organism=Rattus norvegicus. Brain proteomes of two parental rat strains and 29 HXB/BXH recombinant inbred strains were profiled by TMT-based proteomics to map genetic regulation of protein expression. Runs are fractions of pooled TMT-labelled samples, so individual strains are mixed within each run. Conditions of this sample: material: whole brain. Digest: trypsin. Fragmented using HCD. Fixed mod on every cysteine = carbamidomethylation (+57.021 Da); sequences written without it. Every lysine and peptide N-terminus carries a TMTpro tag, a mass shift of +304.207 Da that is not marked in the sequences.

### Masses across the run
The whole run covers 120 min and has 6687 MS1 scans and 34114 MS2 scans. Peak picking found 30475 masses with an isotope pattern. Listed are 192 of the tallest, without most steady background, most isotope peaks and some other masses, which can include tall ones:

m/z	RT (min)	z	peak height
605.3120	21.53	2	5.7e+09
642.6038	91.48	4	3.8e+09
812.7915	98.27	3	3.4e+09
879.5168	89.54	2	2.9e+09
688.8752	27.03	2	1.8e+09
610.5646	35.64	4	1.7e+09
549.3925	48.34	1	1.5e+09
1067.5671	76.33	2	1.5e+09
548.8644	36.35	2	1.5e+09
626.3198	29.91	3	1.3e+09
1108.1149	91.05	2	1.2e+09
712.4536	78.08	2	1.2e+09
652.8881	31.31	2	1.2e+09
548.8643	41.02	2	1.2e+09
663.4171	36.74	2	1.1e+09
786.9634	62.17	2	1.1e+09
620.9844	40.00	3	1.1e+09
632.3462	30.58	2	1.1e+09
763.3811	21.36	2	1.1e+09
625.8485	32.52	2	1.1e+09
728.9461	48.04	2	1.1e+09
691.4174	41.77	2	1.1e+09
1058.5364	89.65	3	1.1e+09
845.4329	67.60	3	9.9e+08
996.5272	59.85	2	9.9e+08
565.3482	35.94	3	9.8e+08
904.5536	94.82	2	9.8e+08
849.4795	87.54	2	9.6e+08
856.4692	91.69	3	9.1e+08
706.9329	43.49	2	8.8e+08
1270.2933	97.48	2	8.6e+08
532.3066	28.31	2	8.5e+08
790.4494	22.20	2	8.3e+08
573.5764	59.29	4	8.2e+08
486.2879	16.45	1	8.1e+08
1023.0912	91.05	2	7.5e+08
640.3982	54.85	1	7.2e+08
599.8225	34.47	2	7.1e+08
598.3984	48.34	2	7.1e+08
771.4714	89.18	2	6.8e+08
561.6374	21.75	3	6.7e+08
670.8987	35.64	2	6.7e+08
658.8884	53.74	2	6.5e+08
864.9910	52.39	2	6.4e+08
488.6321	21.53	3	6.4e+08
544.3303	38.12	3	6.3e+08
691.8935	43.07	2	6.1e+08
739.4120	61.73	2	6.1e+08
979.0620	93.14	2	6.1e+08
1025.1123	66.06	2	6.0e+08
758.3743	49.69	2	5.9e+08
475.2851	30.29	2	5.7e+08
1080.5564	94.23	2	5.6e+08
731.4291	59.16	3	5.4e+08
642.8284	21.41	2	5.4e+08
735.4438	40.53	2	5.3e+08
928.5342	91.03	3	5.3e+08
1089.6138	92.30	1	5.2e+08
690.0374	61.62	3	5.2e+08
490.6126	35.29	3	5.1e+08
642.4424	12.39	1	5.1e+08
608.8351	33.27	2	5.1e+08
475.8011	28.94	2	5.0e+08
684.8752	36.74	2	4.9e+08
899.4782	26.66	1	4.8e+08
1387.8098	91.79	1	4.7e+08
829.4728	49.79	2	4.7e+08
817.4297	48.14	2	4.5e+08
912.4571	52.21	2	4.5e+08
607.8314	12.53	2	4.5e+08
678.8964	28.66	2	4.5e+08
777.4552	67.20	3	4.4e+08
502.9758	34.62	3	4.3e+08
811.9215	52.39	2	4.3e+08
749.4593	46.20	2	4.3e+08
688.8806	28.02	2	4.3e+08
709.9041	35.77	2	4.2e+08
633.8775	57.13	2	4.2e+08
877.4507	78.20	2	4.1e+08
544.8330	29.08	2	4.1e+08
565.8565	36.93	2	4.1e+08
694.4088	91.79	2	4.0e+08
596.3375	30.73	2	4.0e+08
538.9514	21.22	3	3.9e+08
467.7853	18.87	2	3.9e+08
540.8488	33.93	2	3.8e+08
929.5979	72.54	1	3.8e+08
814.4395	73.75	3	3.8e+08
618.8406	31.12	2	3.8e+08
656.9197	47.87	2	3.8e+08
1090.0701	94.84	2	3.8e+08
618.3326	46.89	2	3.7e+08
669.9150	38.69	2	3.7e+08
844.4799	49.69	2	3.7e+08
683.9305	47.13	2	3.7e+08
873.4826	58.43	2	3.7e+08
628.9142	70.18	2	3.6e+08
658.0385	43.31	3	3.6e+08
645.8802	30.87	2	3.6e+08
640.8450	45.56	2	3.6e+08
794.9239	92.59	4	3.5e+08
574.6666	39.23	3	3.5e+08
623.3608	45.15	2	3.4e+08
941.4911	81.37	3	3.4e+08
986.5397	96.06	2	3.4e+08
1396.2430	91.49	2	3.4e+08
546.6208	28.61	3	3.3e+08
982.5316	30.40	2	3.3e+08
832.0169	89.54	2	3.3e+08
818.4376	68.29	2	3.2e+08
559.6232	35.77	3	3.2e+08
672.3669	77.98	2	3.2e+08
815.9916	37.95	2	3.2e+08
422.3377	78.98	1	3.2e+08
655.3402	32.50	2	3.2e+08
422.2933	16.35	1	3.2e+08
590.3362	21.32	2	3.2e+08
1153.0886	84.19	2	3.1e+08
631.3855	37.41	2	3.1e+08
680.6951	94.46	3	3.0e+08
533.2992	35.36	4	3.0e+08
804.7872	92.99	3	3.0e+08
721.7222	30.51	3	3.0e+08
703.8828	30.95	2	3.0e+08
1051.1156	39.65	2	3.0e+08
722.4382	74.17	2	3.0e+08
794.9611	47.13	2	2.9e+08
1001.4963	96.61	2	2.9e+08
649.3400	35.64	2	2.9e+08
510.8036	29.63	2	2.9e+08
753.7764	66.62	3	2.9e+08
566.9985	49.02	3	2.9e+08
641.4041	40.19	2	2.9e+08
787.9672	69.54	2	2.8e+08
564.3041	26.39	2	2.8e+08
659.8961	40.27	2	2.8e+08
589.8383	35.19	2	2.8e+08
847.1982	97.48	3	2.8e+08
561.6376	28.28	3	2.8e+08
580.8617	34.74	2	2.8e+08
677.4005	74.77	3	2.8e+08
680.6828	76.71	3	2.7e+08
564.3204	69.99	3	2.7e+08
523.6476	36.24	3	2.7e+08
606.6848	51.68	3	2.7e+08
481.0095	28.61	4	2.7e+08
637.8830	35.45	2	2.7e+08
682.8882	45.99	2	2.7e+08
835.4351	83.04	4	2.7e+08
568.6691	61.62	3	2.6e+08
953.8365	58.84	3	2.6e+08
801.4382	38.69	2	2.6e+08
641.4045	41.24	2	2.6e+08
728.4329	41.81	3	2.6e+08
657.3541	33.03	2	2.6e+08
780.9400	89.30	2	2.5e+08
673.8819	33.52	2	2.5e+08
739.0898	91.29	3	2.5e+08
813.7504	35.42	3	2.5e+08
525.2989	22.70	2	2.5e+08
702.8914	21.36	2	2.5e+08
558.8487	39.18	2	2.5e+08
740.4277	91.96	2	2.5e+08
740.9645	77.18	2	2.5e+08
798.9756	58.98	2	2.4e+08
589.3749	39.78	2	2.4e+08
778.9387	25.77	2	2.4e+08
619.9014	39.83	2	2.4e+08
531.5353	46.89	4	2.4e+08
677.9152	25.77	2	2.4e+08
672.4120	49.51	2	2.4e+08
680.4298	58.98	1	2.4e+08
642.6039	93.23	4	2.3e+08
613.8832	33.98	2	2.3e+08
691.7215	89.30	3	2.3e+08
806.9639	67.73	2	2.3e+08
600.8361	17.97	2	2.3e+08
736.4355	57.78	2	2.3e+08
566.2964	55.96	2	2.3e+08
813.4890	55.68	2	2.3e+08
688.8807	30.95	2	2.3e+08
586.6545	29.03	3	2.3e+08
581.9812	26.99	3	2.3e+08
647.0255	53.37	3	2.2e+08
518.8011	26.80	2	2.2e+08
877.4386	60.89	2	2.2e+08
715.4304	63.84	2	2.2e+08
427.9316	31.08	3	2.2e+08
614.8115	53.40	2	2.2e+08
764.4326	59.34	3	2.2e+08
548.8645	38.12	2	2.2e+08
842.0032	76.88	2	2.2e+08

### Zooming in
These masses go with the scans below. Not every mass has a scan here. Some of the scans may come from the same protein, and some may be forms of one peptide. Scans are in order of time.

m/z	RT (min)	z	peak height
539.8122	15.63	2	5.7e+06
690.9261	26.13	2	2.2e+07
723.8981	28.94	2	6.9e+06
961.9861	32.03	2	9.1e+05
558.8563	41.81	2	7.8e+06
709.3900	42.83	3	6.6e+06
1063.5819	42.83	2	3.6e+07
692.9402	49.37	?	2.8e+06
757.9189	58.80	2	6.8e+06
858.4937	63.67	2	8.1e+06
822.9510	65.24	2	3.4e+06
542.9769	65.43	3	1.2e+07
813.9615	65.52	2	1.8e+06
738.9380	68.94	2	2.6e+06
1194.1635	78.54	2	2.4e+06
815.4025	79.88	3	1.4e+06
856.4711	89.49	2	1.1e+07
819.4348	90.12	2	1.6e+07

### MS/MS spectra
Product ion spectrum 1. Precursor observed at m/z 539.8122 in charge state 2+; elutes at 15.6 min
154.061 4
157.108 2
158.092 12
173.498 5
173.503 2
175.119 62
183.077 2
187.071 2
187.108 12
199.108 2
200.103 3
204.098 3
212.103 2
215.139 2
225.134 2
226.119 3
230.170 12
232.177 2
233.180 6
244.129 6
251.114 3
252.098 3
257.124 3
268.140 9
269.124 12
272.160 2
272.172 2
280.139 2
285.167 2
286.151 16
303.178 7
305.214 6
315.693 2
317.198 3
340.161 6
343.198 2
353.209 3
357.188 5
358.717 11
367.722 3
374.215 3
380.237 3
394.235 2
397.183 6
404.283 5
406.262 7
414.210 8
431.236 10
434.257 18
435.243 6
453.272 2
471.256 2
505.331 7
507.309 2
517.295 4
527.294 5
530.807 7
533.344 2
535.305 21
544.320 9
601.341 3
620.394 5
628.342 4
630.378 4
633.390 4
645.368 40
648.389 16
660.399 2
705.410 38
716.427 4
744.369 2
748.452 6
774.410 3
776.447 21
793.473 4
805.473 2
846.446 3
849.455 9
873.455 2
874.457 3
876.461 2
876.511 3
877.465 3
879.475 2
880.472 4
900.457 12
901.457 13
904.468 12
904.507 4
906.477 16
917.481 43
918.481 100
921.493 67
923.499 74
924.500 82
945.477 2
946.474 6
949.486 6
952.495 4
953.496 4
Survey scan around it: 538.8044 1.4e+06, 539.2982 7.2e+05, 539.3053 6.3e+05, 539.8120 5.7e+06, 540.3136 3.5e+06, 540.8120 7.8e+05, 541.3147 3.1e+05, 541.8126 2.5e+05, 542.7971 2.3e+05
Interpretation: ETLGAQR (very strong)
Protein: Neuronal pentraxin-2 (Nptx2, P97738)
Peak assignments: 175.119 = y1; 645.368 = y6; 705.410 = b4; 535.305 = b2; 776.447 = b5; 434.257 = b1; 286.151 = y2-NH3; 648.389 = b3; 158.092 = y1-NH3; 431.236 = y4; 544.320 = y5; 414.210 = y4-NH3; 530.807 = precursor-H2O++; 303.178 = y2; 406.262 = a1; 748.452 = a5; 305.214 = tag ion; 620.394 = a3; 357.188 = y3-NH3; 527.294 = y5-NH3; 628.342 = y6-NH3; 904.507 = b6; 630.378 = b3-H2O; 517.295 = b2-H2O; 257.124 = int(GAQ); 374.215 = y3; 876.511 = a6; 157.108 = y1-H2O; 507.309 = a2; 272.160 = int(TLG); 343.198 = int(TLGA); 285.167 = y2-H2O

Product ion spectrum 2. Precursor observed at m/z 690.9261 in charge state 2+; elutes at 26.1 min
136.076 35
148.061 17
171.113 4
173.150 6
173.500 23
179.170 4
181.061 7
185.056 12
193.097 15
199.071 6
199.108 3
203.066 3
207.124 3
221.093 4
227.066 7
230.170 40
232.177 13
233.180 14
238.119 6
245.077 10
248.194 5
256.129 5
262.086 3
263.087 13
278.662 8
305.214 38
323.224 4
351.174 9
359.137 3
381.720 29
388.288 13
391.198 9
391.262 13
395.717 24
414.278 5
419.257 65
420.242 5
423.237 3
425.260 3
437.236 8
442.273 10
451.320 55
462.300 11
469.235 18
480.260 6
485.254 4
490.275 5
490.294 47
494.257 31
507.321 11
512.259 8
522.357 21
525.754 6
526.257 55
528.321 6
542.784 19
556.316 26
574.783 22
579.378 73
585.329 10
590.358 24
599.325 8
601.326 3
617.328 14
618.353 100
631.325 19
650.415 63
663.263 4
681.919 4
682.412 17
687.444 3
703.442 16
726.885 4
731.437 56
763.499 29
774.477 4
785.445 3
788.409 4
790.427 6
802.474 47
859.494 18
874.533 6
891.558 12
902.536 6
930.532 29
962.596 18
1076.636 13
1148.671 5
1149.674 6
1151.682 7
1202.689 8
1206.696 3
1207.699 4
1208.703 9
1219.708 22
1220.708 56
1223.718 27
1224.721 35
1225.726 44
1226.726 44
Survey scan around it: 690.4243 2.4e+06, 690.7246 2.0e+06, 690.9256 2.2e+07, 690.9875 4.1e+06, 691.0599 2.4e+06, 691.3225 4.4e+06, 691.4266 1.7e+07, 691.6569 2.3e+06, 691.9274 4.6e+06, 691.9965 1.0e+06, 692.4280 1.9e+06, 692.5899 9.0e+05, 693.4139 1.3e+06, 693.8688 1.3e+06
Interpretation: NAQLAGAK (very strong)
Protein: Glutamate carboxypeptidase 2 (Folh1, P70627)
Peak assignments: 618.353 = b3; 579.378 = y3; 419.257 = b1; 650.415 = y4; 731.437 = b4; 451.320 = y1; 802.474 = b5; 490.294 = b2; 305.214 = tag ion; 763.499 = y5; 930.532 = b7; 590.358 = a3; 522.357 = y2; 859.494 = b6; 962.596 = y7; 682.412 = precursor-NH3++; 703.442 = a4; 391.262 = a1; 891.558 = y6; 462.300 = a2; 902.536 = a7; 874.533 = y6-NH3; 774.477 = a5; 681.919 = precursor-H2O++; 785.445 = b5-NH3; 601.326 = b3-NH3

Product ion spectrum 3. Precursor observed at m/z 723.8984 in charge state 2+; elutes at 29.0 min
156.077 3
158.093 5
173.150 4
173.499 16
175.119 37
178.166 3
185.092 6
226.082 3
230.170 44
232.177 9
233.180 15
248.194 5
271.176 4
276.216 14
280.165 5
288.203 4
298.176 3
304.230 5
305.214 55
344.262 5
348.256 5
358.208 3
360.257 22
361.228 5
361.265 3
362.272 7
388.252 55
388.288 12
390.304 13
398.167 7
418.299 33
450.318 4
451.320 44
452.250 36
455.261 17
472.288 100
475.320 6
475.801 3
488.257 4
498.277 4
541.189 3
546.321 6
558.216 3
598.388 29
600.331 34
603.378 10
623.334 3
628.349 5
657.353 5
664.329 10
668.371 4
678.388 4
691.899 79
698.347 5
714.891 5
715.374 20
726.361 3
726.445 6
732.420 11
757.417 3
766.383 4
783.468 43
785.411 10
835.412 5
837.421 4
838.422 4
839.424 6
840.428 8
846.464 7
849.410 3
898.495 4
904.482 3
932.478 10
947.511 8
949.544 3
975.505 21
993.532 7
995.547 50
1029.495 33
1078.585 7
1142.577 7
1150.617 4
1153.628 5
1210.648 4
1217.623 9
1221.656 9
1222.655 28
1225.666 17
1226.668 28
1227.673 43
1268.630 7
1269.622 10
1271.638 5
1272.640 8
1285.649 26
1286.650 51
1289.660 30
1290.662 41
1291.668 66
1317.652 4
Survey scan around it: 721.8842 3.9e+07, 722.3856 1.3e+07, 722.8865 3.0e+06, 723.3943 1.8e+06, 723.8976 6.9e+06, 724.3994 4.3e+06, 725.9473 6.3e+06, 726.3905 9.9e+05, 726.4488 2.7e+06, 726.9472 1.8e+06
Interpretation: IGQENEPSIR (very strong)
Protein: Alpha/beta-tubulin-N-acetyltransferase 9 (Nat9, F7FH79)
Peak assignments: 472.288 = y4; 305.214 = tag ion; 175.119 = y1; 1029.495 = y9; 418.299 = b1; 975.505 = b6; 715.374 = y6; 455.261 = y4-NH3; 390.304 = a1; 732.420 = b4; 603.378 = b3; 947.511 = a6; 846.464 = b5; 475.320 = b2; 280.165 = int(PSI-H2O); 714.891 = precursor-H2O++; 158.093 = y1-NH3; 698.347 = y6-NH3; 288.203 = y2; 271.176 = y2-NH3; 298.176 = int(PSI); 358.208 = y3-NH3

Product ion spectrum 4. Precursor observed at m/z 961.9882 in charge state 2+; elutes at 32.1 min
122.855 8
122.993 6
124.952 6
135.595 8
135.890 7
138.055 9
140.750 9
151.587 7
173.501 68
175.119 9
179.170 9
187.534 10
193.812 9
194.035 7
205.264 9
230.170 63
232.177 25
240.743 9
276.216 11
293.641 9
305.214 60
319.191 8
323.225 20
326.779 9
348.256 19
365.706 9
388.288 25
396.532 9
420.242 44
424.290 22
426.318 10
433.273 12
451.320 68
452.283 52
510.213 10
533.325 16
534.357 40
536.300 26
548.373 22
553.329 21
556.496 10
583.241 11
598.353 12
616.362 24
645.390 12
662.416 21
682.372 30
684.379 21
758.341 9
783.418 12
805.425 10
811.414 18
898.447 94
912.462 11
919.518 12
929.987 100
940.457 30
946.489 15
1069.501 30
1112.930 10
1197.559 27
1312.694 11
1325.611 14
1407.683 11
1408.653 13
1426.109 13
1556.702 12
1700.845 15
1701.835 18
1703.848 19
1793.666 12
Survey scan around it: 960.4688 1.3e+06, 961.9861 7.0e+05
Interpretation: FTEEEEQQM(ox)K (very strong)
Protein: Proline dehydrogenase (Prodh, F1MAR6)
Peak assignments: 929.987 = precursor-CH4SO++; 451.320 = y1; 305.214 = tag ion; 452.283 = b1; 534.357 = y2-CH4SO; 1069.501 = b6; 940.457 = b5; 682.372 = b3; 1197.559 = b7; 424.290 = a1; 662.416 = y3-CH4SO; 553.329 = b2; 811.414 = b4; 1325.611 = b8; 1408.653 = b9-CH4SO; 598.353 = y2; 919.518 = y5-CH4SO; 783.418 = a4; 1407.683 = y9-CH4SO; 912.462 = a5

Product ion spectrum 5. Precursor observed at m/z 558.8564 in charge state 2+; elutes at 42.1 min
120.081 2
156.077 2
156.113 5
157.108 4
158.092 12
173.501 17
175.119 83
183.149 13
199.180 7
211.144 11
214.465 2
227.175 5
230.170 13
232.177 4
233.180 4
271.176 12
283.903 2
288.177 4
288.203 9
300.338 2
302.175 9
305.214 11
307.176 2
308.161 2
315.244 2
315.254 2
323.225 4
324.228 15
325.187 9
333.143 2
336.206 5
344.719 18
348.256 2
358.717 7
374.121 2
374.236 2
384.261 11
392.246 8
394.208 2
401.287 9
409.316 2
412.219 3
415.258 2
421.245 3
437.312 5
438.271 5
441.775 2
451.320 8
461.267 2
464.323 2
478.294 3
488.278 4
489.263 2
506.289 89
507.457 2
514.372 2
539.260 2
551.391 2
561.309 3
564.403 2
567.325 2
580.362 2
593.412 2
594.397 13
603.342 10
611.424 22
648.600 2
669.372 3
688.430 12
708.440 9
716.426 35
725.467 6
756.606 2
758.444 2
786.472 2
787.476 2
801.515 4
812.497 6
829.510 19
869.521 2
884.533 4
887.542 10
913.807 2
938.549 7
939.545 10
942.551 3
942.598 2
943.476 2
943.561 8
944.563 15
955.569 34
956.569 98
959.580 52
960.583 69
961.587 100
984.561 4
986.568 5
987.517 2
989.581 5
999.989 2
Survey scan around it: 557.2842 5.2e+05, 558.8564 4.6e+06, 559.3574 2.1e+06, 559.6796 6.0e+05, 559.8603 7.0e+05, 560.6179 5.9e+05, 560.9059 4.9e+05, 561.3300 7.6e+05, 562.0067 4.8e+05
Interpretation: SNPILLR (very strong)
Protein: Glutamate carboxypeptidase 2 (Folh1, P70627)
Peak assignments: 506.289 = b2; 175.119 = y1; 716.426 = b4; 611.424 = y5; 829.510 = b5; 324.228 = int(PIL); 594.397 = y5-NH3; 688.430 = a4; 271.176 = y2-NH3; 158.092 = y1-NH3; 384.261 = y3-NH3; 305.214 = tag ion; 603.342 = b3; 288.203 = y2; 401.287 = y3; 325.187 = int(NPI); 708.440 = y6-NH3; 392.246 = b1; 725.467 = y6; 437.312 = int(PILL); 438.271 = int(NPIL); 801.515 = a5; 157.108 = y1-H2O; 488.278 = b2-H2O; 478.294 = a2; 942.598 = b6; 489.263 = b2-NH3; 514.372 = y4

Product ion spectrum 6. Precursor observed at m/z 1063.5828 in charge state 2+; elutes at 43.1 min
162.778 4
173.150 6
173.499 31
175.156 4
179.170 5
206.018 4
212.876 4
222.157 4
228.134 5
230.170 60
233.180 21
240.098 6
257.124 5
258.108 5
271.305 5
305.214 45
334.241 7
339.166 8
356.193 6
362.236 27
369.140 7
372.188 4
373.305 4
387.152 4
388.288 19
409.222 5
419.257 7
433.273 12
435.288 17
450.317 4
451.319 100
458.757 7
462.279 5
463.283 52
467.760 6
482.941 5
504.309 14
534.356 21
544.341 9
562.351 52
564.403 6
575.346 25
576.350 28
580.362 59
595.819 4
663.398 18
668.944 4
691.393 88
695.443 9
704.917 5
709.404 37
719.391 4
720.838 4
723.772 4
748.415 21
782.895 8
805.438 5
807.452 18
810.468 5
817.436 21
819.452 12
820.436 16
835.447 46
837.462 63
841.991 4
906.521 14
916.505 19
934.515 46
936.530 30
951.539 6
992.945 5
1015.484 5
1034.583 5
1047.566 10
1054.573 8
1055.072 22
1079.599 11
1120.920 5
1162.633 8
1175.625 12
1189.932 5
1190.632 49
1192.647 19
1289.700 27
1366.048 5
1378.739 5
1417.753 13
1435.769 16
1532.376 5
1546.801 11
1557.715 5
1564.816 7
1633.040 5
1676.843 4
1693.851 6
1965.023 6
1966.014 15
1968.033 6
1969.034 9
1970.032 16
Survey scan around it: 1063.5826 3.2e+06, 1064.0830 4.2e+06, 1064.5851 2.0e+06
Interpretation: GTVEGSVQQVQEEK (very strong)
Protein: PHD finger protein 24 (Phf24, A0A8I6GMB9)
Peak assignments: 451.319 = y1; 691.393 = b4; 837.462 = y4; 580.362 = y2; 562.351 = b3; 463.283 = b2; 1190.632 = b9; 934.515 = b7; 835.447 = b6; 305.214 = tag ion; 709.404 = y3; 936.530 = y5; 362.236 = b1; 1289.700 = b10; 1055.072 = precursor-NH3++; 817.436 = b6-H2O; 534.356 = a3; 748.415 = b5; 1192.647 = y7; 916.505 = b7-H2O; 807.452 = a6; 663.398 = a4; 435.288 = a2; 1435.769 = y10; 820.436 = y4-NH3; 906.521 = a7; 1417.753 = b11; 819.452 = y4-H2O; 1175.625 = y7-NH3; 1546.801 = b12; 1047.566 = y6-NH3; 544.341 = b3-H2O; 1054.573 = precursor-H2O++; 1162.633 = a9; 334.241 = a1; 1564.816 = y11; 369.140 = int(QEE-H2O); 240.098 = int(QE-H2O); 356.193 = int(VQQ); 257.124 = int(QQ); 258.108 = int(QE); 1378.739 = y9; 228.134 = int(VQ); 372.188 = int(GSVQ); 387.152 = int(QEE)

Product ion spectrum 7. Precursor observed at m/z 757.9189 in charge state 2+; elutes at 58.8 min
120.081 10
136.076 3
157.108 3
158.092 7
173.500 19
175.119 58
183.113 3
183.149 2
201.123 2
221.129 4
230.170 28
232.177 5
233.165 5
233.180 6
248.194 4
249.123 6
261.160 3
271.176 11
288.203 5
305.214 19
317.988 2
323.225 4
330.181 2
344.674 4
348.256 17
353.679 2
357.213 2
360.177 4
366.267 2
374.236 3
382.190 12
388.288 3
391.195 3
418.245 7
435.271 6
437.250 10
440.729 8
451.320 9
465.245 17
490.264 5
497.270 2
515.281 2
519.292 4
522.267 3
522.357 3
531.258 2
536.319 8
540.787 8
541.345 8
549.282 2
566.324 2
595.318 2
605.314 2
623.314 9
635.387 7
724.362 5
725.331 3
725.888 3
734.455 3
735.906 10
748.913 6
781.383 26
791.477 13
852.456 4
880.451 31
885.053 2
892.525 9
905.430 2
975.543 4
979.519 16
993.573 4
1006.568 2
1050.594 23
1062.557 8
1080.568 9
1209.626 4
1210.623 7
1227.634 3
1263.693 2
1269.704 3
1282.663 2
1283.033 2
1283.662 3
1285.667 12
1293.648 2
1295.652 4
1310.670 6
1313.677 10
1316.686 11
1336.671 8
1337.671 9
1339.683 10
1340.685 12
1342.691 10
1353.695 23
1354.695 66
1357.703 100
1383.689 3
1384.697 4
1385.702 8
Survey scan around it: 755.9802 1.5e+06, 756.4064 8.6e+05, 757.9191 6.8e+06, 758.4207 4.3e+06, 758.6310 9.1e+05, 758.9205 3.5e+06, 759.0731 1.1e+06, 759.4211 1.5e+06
Interpretation: CGTTGVVTFIR (very strong)
Protein: Protein phosphatase 1E (Ppm1e, Q80Z30)
Peak assignments: 175.119 = y1; 880.451 = b6; 781.383 = b5; 1050.594 = y10; 305.214 = tag ion; 465.245 = b1; 979.519 = b7; 791.477 = y7; 271.176 = y2-NH3; 120.081 = Imm-F; 437.250 = a1; 892.525 = y8; 623.314 = b3; 1080.568 = b8; 536.319 = y4; 1062.557 = b8-H2O; 158.092 = y1-NH3; 418.245 = y3-NH3; 635.387 = y5; 748.913 = precursor-H2O++; 435.271 = y3; 724.362 = b4; 288.203 = y2; 519.292 = y4-NH3; 852.456 = a6; 1209.626 = b9-H2O; 993.573 = y9; 522.267 = b2; 734.455 = y6; 1227.634 = b9; 157.108 = y1-H2O; 595.318 = a3; 357.213 = int(TGVV)

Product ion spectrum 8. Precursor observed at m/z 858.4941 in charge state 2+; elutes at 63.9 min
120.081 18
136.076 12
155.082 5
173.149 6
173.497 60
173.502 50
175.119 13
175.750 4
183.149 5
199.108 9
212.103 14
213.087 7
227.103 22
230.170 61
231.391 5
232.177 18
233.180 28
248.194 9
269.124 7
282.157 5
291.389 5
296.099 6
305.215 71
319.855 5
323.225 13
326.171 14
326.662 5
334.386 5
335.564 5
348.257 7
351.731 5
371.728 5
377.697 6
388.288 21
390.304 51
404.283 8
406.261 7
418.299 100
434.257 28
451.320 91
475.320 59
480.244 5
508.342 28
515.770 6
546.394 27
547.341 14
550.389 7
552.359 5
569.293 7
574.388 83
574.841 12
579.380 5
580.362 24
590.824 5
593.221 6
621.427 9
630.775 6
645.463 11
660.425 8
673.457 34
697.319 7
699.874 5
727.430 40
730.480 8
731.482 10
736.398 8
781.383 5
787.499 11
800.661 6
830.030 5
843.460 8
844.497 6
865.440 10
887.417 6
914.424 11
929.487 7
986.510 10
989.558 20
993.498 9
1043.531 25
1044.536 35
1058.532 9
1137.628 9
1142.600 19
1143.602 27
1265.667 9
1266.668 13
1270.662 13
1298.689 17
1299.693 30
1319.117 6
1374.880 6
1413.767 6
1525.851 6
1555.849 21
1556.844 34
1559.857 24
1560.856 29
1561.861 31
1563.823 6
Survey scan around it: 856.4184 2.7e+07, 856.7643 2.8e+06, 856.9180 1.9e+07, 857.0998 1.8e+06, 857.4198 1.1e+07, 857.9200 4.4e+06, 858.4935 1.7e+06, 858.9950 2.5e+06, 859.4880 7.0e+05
Interpretation: IGVVGGSDFEK (very strong)
Protein: Phosphomannomutase (Pmm2, B5DF46)
Peak assignments: 418.299 = b1; 451.320 = y1; 574.388 = b3; 305.215 = tag ion; 475.320 = b2; 390.304 = a1; 727.430 = y3; 673.457 = b4; 546.394 = a3; 1143.602 = y8 isotope; 1043.531 = y7; 580.362 = y2; 989.558 = b8; 1142.600 = y8; 120.081 = Imm-F; 1298.689 = y10; 1266.668 = b10 isotope; 787.499 = b6; 645.463 = a4; 986.510 = y6; 1265.667 = b10; 730.480 = b5; 929.487 = y5

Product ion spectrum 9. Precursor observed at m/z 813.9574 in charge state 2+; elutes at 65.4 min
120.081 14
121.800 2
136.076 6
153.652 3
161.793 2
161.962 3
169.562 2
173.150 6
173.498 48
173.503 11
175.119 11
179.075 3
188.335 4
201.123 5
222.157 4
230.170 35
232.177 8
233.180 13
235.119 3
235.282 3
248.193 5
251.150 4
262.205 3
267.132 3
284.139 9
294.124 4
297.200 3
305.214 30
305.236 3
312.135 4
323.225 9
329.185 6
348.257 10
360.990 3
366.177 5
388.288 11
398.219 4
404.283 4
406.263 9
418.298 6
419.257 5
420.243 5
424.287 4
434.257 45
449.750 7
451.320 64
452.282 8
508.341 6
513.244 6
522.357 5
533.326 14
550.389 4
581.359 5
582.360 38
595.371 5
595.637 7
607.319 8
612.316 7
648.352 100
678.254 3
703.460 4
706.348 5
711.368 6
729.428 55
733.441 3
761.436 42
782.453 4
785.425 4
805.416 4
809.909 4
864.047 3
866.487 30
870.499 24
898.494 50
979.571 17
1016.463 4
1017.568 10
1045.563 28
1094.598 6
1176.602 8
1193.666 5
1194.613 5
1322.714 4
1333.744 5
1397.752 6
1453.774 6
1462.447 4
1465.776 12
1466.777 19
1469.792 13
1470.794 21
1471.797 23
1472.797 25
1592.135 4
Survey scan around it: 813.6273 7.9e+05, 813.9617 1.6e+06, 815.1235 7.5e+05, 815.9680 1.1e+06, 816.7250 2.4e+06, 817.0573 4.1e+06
Interpretation: EVDLHFMK (strong)
Protein: Sodium-driven chloride bicarbonate exchanger (Slc4a10, Q80ZA5)
Peak assignments: 648.352 = b3; 451.320 = y1; 729.428 = y3; 898.494 = b5; 434.257 = b1; 761.436 = b4; 582.360 = y2; 866.487 = y4; 305.214 = tag ion; 1045.563 = b6; 870.499 = a5; 979.571 = y5; 533.326 = b2; 120.081 = Imm-F; 1017.568 = a6; 406.263 = a1; 1176.602 = b7; 449.750 = b5++; 1094.598 = y6; 513.244 = int(DLHF); 1193.666 = y7; 366.177 = int(DLH); 251.150 = int(LH); 398.219 = int(LHF); 733.441 = a4

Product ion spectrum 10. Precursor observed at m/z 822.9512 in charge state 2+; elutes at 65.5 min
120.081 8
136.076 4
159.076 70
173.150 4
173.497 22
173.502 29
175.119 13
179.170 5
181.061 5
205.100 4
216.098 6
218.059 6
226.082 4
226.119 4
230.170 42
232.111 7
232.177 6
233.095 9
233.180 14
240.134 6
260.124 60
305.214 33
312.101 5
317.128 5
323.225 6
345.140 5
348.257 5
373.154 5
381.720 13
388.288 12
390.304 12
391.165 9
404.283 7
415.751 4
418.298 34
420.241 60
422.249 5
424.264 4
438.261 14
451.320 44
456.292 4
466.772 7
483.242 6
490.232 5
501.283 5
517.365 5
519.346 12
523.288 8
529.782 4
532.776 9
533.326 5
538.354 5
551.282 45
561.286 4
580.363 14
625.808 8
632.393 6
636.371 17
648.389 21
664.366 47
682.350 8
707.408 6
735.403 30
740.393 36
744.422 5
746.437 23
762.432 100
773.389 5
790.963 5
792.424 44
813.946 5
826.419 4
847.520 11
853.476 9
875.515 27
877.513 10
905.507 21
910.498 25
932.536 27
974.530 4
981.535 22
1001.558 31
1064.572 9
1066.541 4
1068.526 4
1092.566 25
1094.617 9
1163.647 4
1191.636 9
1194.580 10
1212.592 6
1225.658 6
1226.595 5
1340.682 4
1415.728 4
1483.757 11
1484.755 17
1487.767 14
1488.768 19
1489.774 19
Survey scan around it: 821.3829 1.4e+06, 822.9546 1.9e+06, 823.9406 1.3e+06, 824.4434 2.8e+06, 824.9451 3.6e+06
Interpretation: DMLAGICEK (very strong)
Protein: Regulator of G-protein signaling 14 (Rgs14, O08773)
Peak assignments: 420.241 = b1; 664.366 = b3; 551.282 = b2; 451.320 = y1; 792.424 = b5; 740.393 = y3; 305.214 = tag ion; 735.403 = b4; 910.498 = y5; 981.535 = y6; 905.507 = b6; 636.371 = a3; 580.363 = y2; 877.513 = a6; 1194.580 = b8; 853.476 = y4; 1094.617 = y7; 523.288 = a2; 707.408 = a4; 1225.658 = y8; 813.946 = precursor-H2O++

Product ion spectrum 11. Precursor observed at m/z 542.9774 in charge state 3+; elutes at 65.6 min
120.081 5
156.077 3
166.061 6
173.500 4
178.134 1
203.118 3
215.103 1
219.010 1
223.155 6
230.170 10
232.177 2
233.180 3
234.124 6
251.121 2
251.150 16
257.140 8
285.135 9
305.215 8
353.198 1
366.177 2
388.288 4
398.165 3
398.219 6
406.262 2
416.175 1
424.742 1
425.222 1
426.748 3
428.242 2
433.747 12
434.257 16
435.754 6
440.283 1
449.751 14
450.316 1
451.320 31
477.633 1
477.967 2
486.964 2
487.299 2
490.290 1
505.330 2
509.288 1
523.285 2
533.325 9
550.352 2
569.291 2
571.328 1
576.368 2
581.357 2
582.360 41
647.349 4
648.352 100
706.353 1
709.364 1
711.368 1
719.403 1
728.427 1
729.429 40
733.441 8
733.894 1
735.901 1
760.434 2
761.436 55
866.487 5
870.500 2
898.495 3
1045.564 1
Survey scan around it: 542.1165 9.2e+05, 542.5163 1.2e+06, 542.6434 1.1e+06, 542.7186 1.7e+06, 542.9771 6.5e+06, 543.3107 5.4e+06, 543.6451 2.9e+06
Same neutral mass as scan 9, in a different charge state and at about the same time. The peaks in common include that scan's b4, b5, b5++, b6, y1, y2, y3 and y4.
Interpretation: EVDLHFMK (very strong)
Protein: Sodium-driven chloride bicarbonate exchanger (Slc4a10, Q80ZA5)
Peak assignments: 648.352 = b3; 761.436 = b4; 582.360 = y2; 729.429 = y3; 451.320 = y1; 251.150 = int(LH); 434.257 = b1; 449.751 = b5++; 433.747 = y4++; 285.135 = int(HF); 533.325 = b2; 257.140 = int(HF-CO); 305.215 = tag ion; 733.441 = a4; 223.155 = int(LH-CO); 398.219 = int(LHF); 866.487 = y4; 120.081 = Imm-F; 898.495 = b5; 523.285 = b6++; 870.500 = a5; 406.262 = a1; 505.330 = a2; 366.177 = int(DLH); 416.175 = int(HFM); 215.103 = int(VD); 490.290 = y5++; 1045.564 = b6

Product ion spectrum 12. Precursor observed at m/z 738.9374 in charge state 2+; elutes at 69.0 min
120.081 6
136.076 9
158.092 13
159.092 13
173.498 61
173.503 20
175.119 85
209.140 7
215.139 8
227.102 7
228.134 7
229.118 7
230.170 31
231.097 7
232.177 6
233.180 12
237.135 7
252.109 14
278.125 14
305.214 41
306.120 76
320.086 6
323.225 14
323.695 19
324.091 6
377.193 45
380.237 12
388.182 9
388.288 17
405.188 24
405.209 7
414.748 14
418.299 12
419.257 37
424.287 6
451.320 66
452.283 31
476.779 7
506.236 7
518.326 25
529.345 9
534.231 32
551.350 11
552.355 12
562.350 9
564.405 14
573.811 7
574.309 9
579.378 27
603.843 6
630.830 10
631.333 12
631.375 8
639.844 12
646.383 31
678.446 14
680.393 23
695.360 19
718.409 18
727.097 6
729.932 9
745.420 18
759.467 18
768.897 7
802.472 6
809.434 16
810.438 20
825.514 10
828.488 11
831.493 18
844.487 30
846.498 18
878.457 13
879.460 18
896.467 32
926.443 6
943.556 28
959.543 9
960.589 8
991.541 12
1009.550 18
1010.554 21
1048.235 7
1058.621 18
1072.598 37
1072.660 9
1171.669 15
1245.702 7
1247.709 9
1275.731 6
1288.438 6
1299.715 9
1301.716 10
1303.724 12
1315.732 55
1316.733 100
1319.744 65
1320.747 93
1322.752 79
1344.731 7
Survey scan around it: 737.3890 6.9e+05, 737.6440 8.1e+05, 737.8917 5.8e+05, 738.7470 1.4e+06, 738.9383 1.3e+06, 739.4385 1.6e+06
Interpretation: NVQLSLLTER (very strong)
Protein: Double-strand break repair protein MRE11 (Mre11, Q9JIM0)
Peak assignments: 175.119 = y1; 305.214 = tag ion; 419.257 = b1; 646.383 = b3; 518.326 = b2; 1058.621 = y9; 759.467 = b4; 831.493 = y7; 846.498 = b5; 718.409 = y6; 158.092 = y1-NH3; 828.488 = b5-H2O; 729.932 = precursor-H2O++; 959.543 = y8; 1072.660 = b7; 388.182 = y3-NH3; 631.375 = y5; 405.209 = y3

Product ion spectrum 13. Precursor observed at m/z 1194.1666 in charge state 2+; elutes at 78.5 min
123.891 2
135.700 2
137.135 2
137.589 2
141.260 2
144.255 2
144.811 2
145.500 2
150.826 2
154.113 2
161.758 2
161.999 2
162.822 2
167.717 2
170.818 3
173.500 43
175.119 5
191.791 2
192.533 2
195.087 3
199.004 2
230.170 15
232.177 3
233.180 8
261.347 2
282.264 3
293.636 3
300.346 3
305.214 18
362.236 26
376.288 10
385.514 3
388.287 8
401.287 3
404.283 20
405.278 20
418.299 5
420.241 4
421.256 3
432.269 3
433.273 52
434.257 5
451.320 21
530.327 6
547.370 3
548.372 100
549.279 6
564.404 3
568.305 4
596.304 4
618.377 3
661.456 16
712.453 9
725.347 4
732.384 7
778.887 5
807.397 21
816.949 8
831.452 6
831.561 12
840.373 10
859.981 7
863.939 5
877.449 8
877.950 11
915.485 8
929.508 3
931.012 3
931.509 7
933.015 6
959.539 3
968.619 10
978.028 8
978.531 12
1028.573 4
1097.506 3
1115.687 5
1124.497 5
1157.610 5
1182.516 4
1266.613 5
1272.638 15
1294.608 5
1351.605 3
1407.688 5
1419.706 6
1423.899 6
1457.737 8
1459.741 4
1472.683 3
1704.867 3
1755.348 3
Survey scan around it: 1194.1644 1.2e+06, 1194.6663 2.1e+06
Interpretation: GAPPSSNIEDFHGLLPK (very strong)
Protein: Matrin-3 (Matr3, P43244)
Peak assignments: 548.372 = y2; 433.273 = b2; 362.236 = b1; 451.320 = y1; 807.397 = b13++; 405.278 = a2; 305.214 = tag ion; 661.456 = y3; 1272.638 = b10; 978.531 = y15++ isotope; 831.561 = y5; 968.619 = y6; 978.028 = y15++; 915.485 = b7; 1419.706 = b11; 530.327 = b3; 778.887 = b12++; 1157.610 = b9; 863.939 = b14++; 1115.687 = y7; 1028.573 = b8; 596.304 = int(PPSSNI); 195.087 = int(HG); 929.508 = y14++; 421.256 = int(HGLL)

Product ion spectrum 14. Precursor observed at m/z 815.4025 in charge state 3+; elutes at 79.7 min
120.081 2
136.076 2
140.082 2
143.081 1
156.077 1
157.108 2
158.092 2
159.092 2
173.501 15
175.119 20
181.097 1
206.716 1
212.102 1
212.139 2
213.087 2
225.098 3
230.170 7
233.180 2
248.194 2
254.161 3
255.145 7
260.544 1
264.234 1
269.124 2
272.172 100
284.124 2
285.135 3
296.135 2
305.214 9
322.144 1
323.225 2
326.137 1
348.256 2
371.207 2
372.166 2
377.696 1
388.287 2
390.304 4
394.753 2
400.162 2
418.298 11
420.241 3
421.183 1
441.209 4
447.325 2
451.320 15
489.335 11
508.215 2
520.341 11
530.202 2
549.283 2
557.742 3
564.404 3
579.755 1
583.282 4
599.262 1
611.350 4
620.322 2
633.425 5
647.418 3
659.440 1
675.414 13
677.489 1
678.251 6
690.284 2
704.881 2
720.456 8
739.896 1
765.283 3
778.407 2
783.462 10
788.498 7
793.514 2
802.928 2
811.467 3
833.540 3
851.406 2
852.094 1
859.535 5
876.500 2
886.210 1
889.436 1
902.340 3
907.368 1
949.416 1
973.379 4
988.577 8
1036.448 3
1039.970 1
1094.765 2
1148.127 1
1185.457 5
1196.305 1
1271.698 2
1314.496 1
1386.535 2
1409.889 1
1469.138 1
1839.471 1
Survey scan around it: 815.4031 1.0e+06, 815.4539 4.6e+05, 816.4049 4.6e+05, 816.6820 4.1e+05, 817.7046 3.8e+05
Interpretation: LAWLAEPDAHSHFDYDPR (very strong)
Protein: Voltage-gated potassium channel KCNC1 (Kcnc1, P25122)
Peak assignments: 272.172 = y2; 175.119 = y1; 675.414 = b3; 489.335 = b2; 418.298 = b1; 305.214 = tag ion; 988.577 = b6; 255.145 = y2-NH3; 788.498 = b4; 859.535 = b5; 390.304 = a1; 254.161 = y2-H2O; 225.098 = int(HS); 1036.448 = y8; 647.418 = a3; 285.135 = int(HF); 136.076 = Imm-Y; 213.087 = int(PD); 400.162 = int(HFD); 158.092 = y1-NH3; 1271.698 = b9; 372.166 = int(SHF); 296.135 = int(AHS); 371.207 = int(AWL); 157.108 = y1-H2O; 120.081 = Imm-F; 508.215 = int(PDAHS); 284.124 = int(PDA); 704.881 = b10++; 159.092 = Imm-W; 421.183 = int(PDAH); 949.416 = y7

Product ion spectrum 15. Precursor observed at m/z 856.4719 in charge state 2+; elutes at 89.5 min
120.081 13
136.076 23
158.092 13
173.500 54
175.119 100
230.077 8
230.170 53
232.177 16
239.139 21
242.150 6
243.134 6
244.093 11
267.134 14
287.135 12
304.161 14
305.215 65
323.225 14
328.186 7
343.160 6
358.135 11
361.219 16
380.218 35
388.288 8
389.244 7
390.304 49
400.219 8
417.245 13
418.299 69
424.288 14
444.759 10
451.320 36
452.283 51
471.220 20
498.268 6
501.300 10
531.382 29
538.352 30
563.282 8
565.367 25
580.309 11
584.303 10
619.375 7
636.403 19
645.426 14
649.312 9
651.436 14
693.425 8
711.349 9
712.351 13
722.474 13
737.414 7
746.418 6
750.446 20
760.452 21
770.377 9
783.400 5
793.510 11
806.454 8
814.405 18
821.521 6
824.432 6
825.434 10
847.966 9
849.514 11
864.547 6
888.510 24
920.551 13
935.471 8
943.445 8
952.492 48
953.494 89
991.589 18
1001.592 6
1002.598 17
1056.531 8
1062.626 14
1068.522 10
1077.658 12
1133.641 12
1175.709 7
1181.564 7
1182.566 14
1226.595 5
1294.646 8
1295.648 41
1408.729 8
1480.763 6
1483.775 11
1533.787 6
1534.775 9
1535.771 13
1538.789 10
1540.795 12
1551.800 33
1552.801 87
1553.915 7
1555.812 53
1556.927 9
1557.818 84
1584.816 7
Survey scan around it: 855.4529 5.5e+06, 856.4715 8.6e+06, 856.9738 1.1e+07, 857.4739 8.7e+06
Interpretation: ILNDQLMYLER (very strong)
Protein: Glutamate carboxypeptidase 2 (Folh1, P70627)
Peak assignments: 175.119 = y1; 418.299 = b1; 305.215 = tag ion; 390.304 = a1; 952.492 = y7; 531.382 = b2; 888.510 = b5; 136.076 = Imm-Y; 760.452 = b4; 471.220 = int(LNDQ); 645.426 = b3; 304.161 = y2; 158.092 = y1-NH3; 417.245 = y3; 287.135 = y2-NH3; 580.309 = y4; 358.135 = int(NDQ); 711.349 = y5; 847.966 = precursor-NH3++; 1294.646 = y10; 935.471 = y7-NH3; 563.282 = y4-NH3; 400.219 = y3-NH3; 1181.564 = y9; 1001.592 = b6; 824.432 = y6; 343.160 = int(LND)

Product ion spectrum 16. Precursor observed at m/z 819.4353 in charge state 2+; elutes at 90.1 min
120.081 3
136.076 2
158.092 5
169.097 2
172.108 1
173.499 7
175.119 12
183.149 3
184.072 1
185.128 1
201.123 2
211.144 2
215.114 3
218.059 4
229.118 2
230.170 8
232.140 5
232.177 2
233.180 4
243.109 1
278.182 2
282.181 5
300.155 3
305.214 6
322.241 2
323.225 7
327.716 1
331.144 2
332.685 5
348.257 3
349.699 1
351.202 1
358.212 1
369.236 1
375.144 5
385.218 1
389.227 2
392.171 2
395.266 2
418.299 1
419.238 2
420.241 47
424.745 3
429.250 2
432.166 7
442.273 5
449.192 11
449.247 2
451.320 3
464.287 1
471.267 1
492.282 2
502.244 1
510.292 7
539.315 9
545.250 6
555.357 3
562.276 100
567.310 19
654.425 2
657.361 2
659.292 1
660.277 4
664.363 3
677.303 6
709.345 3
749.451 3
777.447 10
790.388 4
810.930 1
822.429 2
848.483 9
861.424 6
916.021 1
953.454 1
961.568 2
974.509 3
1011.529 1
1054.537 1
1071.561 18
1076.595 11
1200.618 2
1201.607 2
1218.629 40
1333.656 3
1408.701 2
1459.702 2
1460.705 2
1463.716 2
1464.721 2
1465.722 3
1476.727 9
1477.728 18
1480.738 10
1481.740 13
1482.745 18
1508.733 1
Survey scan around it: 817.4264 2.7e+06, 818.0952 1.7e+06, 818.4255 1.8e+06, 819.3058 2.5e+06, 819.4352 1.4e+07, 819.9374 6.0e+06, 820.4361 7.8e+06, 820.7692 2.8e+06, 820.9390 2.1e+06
Interpretation: DFPLALDIGCGR (very strong)
Protein: Arginine-hydroxylase NDUFAF5, mitochondrial (Ndufaf5, B2GV71)
Peak assignments: 562.276 = y5; 420.241 = b1; 1218.629 = y11; 567.310 = b2; 1071.561 = y10; 175.119 = y1; 449.192 = y4; 1076.595 = b7; 777.447 = b4; 848.483 = b5; 539.315 = a2; 510.292 = int(PLALD); 432.166 = y4-NH3; 861.424 = y8; 677.303 = y6; 305.214 = tag ion; 545.250 = y5-NH3; 282.181 = int(PLA); 232.140 = y2; 158.092 = y1-NH3; 375.144 = y3-NH3; 790.388 = y7; 660.277 = y6-NH3; 218.059 = int(GC); 215.114 = y2-NH3; 974.509 = y9; 183.149 = int(PL-CO); 120.081 = Imm-F; 300.155 = int(ALD); 664.363 = b3; 749.451 = a4; 392.171 = y3; 211.144 = int(PL); 1200.618 = y11-H2O; 961.568 = b6; 201.123 = int(LD-CO); 331.144 = int(IGC); 429.250 = int(FPLA); 229.118 = int(LD); 395.266 = int(PLAL); 1201.607 = y11-NH3; 1054.537 = y10-NH3; 185.128 = int(LA); 358.212 = int(FPL); 810.930 = precursor-NH3++; 659.292 = y6-H2O

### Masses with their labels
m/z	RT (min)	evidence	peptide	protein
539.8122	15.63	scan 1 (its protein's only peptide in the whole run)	ETLGAQR	Nptx2 (rests on one peptide)
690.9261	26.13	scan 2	NAQLAGAK	Folh1
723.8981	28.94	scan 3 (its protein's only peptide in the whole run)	IGQENEPSIR	Nat9 (rests on one peptide)
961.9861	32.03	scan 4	FTEEEEQQM(ox)K	Prodh
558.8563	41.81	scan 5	SNPILLR	Folh1
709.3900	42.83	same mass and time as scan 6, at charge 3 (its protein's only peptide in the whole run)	GTVEGSVQQVQEEK	Phf24 (rests on one peptide)
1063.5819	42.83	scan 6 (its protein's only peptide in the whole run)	GTVEGSVQQVQEEK	Phf24 (rests on one peptide)
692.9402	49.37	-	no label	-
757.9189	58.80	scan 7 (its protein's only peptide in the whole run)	CGTTGVVTFIR	Ppm1e (rests on one peptide)
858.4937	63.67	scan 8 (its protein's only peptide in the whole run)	IGVVGGSDFEK	Pmm2 (rests on one peptide)
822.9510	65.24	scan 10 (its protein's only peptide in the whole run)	DMLAGICEK	Rgs14 (rests on one peptide)
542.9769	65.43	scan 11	EVDLHFMK	Slc4a10
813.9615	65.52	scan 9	EVDLHFMK	Slc4a10
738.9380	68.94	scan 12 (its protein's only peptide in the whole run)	NVQLSLLTER	Mre11 (rests on one peptide)
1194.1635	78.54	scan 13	GAPPSSNIEDFHGLLPK	Matr3
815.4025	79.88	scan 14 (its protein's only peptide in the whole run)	LAWLAEPDAHSHFDYDPR	Kcnc1 (rests on one peptide)
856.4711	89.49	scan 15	ILNDQLMYLER	Folh1
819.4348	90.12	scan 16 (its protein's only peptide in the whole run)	DFPLALDIGCGR	Ndufaf5 (rests on one peptide)

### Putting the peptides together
- Scans 2, 5 and 15: 3 peptides of Glutamate carboxypeptidase 2 (Folh1, P70627). These scans cover residues 218-225 and 658-675 of its 752 residues.